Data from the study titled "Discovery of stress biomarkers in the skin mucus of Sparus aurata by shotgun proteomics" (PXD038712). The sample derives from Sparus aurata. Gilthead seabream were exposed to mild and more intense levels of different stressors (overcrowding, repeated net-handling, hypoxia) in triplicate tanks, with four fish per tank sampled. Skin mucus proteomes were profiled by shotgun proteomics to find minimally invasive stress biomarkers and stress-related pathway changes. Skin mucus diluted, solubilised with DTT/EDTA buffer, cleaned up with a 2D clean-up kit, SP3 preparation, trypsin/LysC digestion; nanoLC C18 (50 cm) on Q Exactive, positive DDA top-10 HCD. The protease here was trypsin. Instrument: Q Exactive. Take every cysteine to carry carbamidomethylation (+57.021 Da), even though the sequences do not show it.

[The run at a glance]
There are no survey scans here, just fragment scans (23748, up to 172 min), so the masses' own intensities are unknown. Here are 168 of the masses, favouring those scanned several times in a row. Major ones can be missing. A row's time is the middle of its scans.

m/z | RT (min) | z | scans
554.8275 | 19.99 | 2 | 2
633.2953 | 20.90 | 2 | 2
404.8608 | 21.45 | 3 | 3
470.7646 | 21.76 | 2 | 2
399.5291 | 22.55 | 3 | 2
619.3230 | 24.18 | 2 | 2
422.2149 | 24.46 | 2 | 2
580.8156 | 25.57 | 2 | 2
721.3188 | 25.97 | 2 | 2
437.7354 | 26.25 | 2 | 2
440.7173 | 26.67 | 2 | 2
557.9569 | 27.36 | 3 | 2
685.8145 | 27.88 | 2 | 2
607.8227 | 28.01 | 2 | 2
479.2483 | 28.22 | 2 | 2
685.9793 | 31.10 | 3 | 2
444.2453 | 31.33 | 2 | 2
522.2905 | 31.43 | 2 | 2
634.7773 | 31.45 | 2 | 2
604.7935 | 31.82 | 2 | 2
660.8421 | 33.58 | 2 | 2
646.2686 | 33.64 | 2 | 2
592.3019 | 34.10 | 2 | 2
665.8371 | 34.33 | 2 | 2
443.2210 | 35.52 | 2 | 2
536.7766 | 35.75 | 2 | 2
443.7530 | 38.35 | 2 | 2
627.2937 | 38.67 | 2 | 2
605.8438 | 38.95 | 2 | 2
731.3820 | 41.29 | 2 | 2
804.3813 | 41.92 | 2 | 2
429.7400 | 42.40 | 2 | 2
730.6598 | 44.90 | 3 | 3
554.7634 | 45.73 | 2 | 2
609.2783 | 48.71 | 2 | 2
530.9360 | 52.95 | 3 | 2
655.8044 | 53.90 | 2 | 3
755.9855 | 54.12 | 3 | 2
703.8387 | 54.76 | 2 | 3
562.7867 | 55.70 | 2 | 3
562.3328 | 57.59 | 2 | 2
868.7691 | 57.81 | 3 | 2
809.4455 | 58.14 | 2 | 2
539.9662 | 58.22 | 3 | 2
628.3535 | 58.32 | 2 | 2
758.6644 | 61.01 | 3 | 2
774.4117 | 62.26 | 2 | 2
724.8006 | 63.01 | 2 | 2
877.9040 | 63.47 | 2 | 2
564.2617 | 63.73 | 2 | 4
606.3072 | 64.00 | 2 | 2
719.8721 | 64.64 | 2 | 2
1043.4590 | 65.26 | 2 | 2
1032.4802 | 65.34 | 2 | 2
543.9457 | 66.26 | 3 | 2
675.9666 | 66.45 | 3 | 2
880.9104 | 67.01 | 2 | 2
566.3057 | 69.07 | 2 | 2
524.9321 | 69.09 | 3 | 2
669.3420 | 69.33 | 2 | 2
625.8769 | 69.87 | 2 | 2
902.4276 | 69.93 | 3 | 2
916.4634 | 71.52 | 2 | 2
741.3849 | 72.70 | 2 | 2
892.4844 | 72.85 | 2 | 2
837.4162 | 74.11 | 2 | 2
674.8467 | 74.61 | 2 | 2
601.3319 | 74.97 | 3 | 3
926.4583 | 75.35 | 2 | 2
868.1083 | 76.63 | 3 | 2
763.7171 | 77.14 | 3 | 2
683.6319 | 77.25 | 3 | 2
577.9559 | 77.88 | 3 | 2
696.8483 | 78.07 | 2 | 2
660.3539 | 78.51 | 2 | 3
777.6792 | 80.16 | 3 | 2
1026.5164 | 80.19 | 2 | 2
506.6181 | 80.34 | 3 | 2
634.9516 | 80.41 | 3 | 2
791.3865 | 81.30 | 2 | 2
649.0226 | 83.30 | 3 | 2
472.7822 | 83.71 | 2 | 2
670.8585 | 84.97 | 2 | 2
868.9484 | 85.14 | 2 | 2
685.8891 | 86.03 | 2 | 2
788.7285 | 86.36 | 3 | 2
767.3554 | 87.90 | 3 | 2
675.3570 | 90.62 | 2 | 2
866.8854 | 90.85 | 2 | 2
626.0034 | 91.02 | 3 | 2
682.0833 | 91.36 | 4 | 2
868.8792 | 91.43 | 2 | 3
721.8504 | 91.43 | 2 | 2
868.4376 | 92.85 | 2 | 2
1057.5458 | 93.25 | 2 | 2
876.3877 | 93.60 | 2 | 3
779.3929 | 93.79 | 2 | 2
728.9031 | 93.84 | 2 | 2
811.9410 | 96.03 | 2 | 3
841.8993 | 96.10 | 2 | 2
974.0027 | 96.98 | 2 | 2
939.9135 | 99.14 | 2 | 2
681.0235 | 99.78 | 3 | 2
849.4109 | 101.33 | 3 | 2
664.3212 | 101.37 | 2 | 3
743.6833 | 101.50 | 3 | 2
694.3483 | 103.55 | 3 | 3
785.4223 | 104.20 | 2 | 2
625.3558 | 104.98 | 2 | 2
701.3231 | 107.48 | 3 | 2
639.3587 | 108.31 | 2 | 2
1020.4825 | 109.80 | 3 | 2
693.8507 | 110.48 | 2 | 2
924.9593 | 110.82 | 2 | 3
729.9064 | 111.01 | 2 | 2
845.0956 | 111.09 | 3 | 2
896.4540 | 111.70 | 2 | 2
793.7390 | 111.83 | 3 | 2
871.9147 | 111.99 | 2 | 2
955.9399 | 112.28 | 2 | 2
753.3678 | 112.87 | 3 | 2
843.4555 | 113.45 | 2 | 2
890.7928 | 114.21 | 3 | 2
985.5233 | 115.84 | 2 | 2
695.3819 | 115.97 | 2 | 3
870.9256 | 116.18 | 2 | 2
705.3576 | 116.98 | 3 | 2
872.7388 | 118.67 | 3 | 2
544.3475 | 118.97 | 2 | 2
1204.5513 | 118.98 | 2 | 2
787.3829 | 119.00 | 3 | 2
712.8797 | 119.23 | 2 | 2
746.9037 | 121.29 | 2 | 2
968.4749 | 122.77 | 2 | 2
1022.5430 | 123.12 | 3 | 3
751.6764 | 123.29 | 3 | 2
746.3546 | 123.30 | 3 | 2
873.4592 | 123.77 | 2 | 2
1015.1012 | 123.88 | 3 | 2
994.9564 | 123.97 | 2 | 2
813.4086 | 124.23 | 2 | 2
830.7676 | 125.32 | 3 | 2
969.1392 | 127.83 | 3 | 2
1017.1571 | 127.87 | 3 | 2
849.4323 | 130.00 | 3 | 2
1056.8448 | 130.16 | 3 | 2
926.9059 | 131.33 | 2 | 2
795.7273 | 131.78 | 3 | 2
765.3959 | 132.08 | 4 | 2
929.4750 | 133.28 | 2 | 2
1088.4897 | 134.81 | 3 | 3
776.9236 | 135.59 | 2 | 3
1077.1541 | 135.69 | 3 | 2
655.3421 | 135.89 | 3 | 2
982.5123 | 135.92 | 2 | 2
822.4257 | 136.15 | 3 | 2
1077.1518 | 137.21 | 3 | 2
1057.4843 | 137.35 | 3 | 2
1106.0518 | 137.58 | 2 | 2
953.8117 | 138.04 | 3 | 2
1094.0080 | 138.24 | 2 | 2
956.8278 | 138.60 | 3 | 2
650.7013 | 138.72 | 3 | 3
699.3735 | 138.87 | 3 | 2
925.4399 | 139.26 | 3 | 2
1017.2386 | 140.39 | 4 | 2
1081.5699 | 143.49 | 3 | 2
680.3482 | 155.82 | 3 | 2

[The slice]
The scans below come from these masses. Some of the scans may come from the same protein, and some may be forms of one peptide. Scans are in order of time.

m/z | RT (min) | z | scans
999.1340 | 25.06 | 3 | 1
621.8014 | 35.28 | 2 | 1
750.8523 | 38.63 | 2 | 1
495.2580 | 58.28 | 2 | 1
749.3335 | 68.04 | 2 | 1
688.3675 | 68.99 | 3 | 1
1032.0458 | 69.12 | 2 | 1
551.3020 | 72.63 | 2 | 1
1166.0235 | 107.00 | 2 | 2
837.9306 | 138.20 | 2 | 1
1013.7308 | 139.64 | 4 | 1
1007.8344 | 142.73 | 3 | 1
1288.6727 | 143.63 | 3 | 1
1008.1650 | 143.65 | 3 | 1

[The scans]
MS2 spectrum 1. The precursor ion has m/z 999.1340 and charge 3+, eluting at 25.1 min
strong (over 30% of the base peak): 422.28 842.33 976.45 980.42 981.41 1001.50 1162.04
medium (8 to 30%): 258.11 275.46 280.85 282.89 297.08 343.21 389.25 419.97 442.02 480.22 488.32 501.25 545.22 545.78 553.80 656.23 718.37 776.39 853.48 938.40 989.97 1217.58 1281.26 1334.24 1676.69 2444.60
Leading candidate: AADTGEKPPVKPQDNDDSEPQGQSDTIR
Conf.: high, 90%
Could also be: nothing close
Protein: Vasodilator-stimulated phosphoprotein (vaspb, A0A671V2Q8)
Assigned peaks: {"389.25": "y3", "776.39": "y7", "1001.50": "y9", "501.25": "y9^2", "1217.58": "y11", "1676.69": "y15", "1162.04": "y21^2", "258.11": "b3", "545.22": "b6", "422.28": "int KPPV"}

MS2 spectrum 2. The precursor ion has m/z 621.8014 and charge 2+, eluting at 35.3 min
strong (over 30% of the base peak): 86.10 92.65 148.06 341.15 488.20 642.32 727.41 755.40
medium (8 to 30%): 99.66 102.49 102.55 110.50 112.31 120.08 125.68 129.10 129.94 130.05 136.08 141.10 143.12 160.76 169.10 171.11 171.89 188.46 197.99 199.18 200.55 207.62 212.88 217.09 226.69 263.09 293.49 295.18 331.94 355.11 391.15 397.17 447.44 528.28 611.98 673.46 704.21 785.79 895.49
Leading candidate: RIEENLPAGDE
Conf.: very high, 99%
Could also be: nothing close
Protein: Trafficking protein particle complex subunit (TRAPPC3, A0A671XZ51)
Assigned peaks: {"148.06": "y1", "263.09": "y2", "391.15": "y4", "488.20": "y5", "528.28": "b4", "642.32": "b5", "755.40": "b6", "130.05": "y1-H2O", "727.41": "a6", "341.15": "int PAGD", "86.10": "immonium L/I"}

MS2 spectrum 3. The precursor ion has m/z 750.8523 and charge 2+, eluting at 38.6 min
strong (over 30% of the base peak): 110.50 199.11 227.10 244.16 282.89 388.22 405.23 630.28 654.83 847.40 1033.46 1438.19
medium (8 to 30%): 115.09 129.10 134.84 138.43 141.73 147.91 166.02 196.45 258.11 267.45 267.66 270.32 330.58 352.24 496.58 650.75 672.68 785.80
Leading candidate: KWVQM[Oxidation]SCYSAPK
Conf.: low, 60%
Could also be: nothing close
Protein: Cysteine-rich motor neuron 1 protein-like (crim1, A0A671X877), if the peptide is right
Assigned peaks: {"244.16": "y2", "129.10": "y1-H2O"}

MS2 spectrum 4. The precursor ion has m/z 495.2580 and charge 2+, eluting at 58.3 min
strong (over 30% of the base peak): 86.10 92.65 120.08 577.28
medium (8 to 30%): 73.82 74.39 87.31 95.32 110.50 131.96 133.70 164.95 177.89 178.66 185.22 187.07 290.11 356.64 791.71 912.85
Leading candidate: GELLECIR
Conf.: high, 90%
Could also be: nothing close
Protein: Branched-chain-amino-acid aminotransferase (BCAT2, A0A671XCP9)
Assigned peaks: {"577.28": "y4", "187.07": "b2", "86.10": "immonium L/I"}

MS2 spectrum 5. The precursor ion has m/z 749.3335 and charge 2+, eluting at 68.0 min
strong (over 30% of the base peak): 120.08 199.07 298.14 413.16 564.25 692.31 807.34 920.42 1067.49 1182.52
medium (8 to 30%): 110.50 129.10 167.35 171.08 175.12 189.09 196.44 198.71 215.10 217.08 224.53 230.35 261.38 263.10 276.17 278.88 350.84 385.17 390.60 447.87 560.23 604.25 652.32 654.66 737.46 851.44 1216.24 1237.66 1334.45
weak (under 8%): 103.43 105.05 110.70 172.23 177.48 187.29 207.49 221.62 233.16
Leading candidate: ESVDFLDQCQTR
Conf.: very high, 99%
Could also be: nothing close
Protein: Signal transducer and activator of transcription (stat6, A0A671XTV0)
Assigned peaks: {"175.12": "y1", "276.17": "y2", "564.25": "y4", "692.31": "y5", "807.34": "y6", "920.42": "y7", "1067.49": "y8", "1182.52": "y9", "217.08": "b2", "199.07": "b2-H2O", "298.14": "b3-H2O", "413.16": "b4-H2O", "560.23": "b5-H2O", "189.09": "a2", "215.10": "int VD", "263.10": "int DF", "120.08": "immonium F"}

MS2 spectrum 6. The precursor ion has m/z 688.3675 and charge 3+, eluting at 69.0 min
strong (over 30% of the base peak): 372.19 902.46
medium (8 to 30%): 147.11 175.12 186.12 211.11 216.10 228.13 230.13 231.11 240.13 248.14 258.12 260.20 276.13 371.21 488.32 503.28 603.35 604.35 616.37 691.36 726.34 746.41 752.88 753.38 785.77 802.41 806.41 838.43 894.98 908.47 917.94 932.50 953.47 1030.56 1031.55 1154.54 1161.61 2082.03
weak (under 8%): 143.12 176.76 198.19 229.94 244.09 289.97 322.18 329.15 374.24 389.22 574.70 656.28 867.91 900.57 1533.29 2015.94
Leading candidate: QFLAVASTSQKPSDDVLTR
Conf.: high, 90%
Could also be: nothing close
Protein: CAP, adenylate cyclase-associated protein 1 (yeast) (CAP1, A0A671UB66)
Assigned peaks: {"175.12": "y1", "488.32": "y4", "603.35": "y5", "902.46": "y8", "1030.56": "y9", "752.88": "y14^2", "802.41": "y15^2", "276.13": "b2", "389.22": "b3", "186.12": "y3-H2O^2", "258.12": "b2-H2O", "371.21": "b3-H2O", "372.19": "b3-NH3", "248.14": "a2", "216.10": "int SQ", "753.38": "y14^2 iso1", "1031.55": "y9 iso1"}

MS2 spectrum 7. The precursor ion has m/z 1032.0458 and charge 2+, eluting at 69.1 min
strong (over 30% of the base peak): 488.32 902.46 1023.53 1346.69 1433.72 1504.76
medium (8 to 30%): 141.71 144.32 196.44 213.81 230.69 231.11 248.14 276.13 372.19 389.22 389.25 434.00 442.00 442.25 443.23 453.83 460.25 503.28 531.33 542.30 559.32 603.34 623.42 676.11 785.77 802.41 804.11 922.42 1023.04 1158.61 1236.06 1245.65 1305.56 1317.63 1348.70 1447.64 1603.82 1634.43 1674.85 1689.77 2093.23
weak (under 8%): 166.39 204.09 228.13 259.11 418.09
Same neutral mass as scan 6, in a different charge state and at about the same time. Shared peaks include that scan's b2, b3, y4, y5, y8 and y15^2.
Leading candidate: QFLAVASTSQKPSDDVLTR
Conf.: very high, 99%
Could also be: nothing close
Protein: CAP, adenylate cyclase-associated protein 1 (yeast) (CAP1, A0A671UB66)
Assigned peaks: {"389.25": "y3", "488.32": "y4", "603.34": "y5", "902.46": "y8", "1158.61": "y10", "1245.65": "y11", "1346.69": "y12", "1433.72": "y13", "1504.76": "y14", "1603.82": "y15", "802.41": "y15^2", "276.13": "b2", "389.22": "b3", "460.25": "b4", "559.32": "b5", "259.11": "b2-NH3", "372.19": "b3-NH3", "442.25": "b4-H2O", "443.23": "b4-NH3", "542.30": "b5-NH3", "248.14": "a2", "531.33": "a5", "1023.04": "precursor-H2O^2", "1023.53": "precursor-NH3^2"}

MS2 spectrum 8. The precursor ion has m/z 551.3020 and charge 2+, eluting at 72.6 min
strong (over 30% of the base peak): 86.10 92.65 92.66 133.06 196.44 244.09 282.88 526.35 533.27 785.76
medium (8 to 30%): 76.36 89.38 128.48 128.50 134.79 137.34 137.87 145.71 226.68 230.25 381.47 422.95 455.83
Leading candidate: DQVLLPAMSK
Conf.: low, 60%
Could also be: nothing close
Protein: Epoxide hydrolase 2, cytoplasmic (LOC115577027, A0A671Z0Y3), if the peptide is right
Assigned peaks: {"533.27": "y5", "244.09": "b2", "86.10": "immonium L/I"}

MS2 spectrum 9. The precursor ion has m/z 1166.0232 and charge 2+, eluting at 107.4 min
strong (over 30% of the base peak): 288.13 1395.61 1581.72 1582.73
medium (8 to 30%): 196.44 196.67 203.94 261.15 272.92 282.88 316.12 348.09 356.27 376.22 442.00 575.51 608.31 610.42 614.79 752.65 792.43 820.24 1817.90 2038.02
Leading candidate: TWSNNFSVGQECELATMTGAK
Conf.: high, 90%
Could also be: nothing close
Protein: Fatty acid binding protein 6 (FABP6, A0A671UIH7)
Assigned peaks: {"376.22": "y4", "608.31": "y6", "792.43": "y8", "1395.61": "y13", "1581.72": "y15", "288.13": "b2", "316.12": "int SNN", "1582.73": "y15 iso1"}

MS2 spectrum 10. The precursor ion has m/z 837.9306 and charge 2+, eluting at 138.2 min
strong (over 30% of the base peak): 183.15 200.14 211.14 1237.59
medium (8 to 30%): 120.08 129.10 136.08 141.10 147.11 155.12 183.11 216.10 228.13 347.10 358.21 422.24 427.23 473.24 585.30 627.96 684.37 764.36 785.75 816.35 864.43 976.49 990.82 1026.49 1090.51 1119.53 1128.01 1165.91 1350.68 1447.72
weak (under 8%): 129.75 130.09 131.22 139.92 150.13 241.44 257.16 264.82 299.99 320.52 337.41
Leading candidate: NIPIFDYQVYFQK
Conf.: very high, 99%
Could also be: nothing close
Protein: Epoxide hydrolase 2, cytoplasmic (LOC115577027, A0A671Z0Y3)
Assigned peaks: {"147.11": "y1", "422.24": "y3", "585.30": "y4", "684.37": "y5", "1090.51": "y8", "1237.59": "y9", "1350.68": "y10", "1447.72": "y11", "228.13": "b2", "129.10": "y1-H2O", "130.09": "y1-NH3", "257.16": "y2-H2O", "200.14": "a2", "183.15": "int IP-CO", "211.14": "int IP", "358.21": "int PIF", "473.24": "int PIFD", "764.36": "int PIFDYQ", "120.08": "immonium F", "136.08": "immonium Y"}

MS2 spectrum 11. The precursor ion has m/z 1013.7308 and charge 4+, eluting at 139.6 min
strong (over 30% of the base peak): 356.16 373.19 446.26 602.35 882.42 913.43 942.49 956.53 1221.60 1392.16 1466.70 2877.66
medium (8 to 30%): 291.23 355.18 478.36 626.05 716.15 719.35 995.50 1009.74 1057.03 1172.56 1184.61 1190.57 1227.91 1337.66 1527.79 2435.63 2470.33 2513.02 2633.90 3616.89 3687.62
Leading candidate: QLMLSVSQEDHSGSASFACVLLSHGDEGIIYGTDGLEK with an M+1 precursor
Conf.: low, 55%
Could also be: nothing close
Protein: Caspase-3 (CASP3, A0A671VEE6), if the peptide is right
Assigned peaks: {"446.26": "y4", "719.35": "y7", "882.42": "y8", "995.50": "y9", "1466.70": "y14", "1392.16": "y27^2", "373.19": "b3", "355.18": "b3-H2O", "356.16": "b3-NH3", "1172.56": "b22-NH3^2"}

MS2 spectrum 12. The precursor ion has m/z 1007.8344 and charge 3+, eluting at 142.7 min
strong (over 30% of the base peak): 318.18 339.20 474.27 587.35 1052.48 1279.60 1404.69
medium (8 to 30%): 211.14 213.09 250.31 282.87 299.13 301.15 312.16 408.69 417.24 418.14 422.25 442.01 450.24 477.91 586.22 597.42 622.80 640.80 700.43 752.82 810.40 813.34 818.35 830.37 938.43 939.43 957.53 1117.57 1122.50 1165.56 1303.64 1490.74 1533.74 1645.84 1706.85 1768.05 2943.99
Leading candidate: AAIGHPFDENLNPLQTWCEQLLGVNGK
Conf.: very high, 99%
Could also be: nothing close
Protein: Signal transducer and activator of transcription (stat6, A0A671XTV0)
Assigned peaks: {"318.18": "y3", "417.24": "y4", "474.27": "y5", "587.35": "y6", "700.43": "y7", "957.53": "y9", "1117.57": "y10", "1303.64": "y11", "1404.69": "y12", "1645.84": "y14", "450.24": "b5", "938.43": "b9", "1052.48": "b10", "1165.56": "b11", "1279.60": "b12", "301.15": "y3-NH3", "422.25": "a5", "211.14": "int PL", "339.20": "int PLQ", "418.14": "int CEQ"}

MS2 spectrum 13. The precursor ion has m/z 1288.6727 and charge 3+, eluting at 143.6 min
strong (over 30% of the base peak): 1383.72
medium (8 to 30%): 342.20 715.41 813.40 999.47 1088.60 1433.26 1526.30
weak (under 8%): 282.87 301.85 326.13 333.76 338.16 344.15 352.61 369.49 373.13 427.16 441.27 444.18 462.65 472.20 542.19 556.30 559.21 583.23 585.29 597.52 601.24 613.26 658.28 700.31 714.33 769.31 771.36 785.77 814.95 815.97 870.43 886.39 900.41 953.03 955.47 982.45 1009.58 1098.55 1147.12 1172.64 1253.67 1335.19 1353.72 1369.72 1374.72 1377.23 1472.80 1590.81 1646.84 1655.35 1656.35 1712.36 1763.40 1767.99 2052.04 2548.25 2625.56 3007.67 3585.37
Leading candidate: LVEVDQEWVPYSQDASLYLRPTFIGIEPSLGVSR
Conf.: high, 90%
Could also be: nothing close
Protein: Branched-chain-amino-acid aminotransferase (BCAT2, A0A671XCP9)
Assigned peaks: {"715.41": "y7", "1472.80": "y14", "814.95": "y15^2", "953.03": "y17^2", "1009.58": "y18^2", "1088.60": "y20^2", "1253.67": "y23^2", "1335.19": "y24^2", "1383.72": "y25^2", "1433.26": "y26^2", "1526.30": "y27^2", "1590.81": "y28^2", "1712.36": "y30^2", "342.20": "b3", "441.27": "b4", "556.30": "b5", "813.40": "b7", "999.47": "b8", "1098.55": "b9", "1374.72": "y25-H2O^2", "982.45": "b8-NH3", "326.13": "int EVD-H2O", "344.15": "int EVD", "373.13": "int DQE", "444.18": "int QEW", "472.20": "int EVDQ", "559.21": "int DQEW"}

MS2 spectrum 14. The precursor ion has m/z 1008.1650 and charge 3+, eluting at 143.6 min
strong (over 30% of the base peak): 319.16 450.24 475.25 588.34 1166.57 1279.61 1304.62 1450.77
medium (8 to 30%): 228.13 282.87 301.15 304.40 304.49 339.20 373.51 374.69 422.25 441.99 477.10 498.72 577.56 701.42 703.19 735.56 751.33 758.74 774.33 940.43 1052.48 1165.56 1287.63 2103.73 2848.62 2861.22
Against scan 12, this peptide measures about 0.99 Da heavier. Recurring here: that scan's b5, b10, b11 and b12. Shifted by that mass: that scan's y3 to 319.16, y5 to 475.25, y6 to 588.34, y7 to 701.42, y11 to 1304.62.
Leading candidate: AAIGHPFDENLNPLQTWCEQLLGVN[Deamidated]GK
Conf.: high, 85%
Could also be: nothing close
Protein: Signal transducer and activator of transcription (stat6, A0A671XTV0)
Assigned peaks: {"319.16": "y3", "475.25": "y5", "588.34": "y6", "701.42": "y7", "1304.62": "y11", "450.24": "b5", "1052.48": "b10", "1165.56": "b11", "1279.61": "b12", "301.15": "y3-H2O", "422.25": "a5", "228.13": "int NL", "339.20": "int PLQ", "1166.57": "b11 iso1"}

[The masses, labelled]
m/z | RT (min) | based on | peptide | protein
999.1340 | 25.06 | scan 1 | AADTGEKPPVKPQDNDDSEPQGQSDTIR | vaspb
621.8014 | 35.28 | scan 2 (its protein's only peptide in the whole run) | RIEENLPAGDE | TRAPPC3 (rests on one peptide)
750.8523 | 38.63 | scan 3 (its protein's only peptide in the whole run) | KWVQM[Oxidation]SCYSAPK (uncertain) | crim1, if the peptide is right (rests on one peptide)
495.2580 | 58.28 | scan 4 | GELLECIR | BCAT2
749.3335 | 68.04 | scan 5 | ESVDFLDQCQTR | stat6
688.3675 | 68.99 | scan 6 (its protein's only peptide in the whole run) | QFLAVASTSQKPSDDVLTR | CAP1 (rests on one peptide)
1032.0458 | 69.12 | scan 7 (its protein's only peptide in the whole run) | QFLAVASTSQKPSDDVLTR | CAP1 (rests on one peptide)
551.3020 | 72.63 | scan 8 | DQVLLPAMSK (uncertain) | Epoxide hydrolase 2, cytoplasmic (A0A671Z0Y3), if the peptide is right
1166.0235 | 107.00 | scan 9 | TWSNNFSVGQECELATMTGAK | FABP6
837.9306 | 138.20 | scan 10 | NIPIFDYQVYFQK | Epoxide hydrolase 2, cytoplasmic (A0A671Z0Y3)
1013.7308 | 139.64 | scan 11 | QLMLSVSQEDHSGSASFACVLLSHGDEGIIYGTDGLEK with an M+1 precursor (uncertain) | CASP3, if the peptide is right
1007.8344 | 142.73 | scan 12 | AAIGHPFDENLNPLQTWCEQLLGVNGK | stat6
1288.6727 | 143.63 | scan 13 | LVEVDQEWVPYSQDASLYLRPTFIGIEPSLGVSR | BCAT2
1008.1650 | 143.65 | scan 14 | AAIGHPFDENLNPLQTWCEQLLGVN[Deamidated]GK | stat6

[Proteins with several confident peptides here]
- Scans 4 and 13: 2 peptides of Branched-chain-amino-acid aminotransferase (BCAT2, A0A671XCP9). These scans cover residues 139-146 and 148-181 of its 390 residues.
- Scans 5, 12 and 14: 2 peptides of Signal transducer and activator of transcription (stat6, A0A671XTV0). These scans cover residues 220-231 and 246-272 of its 759 residues.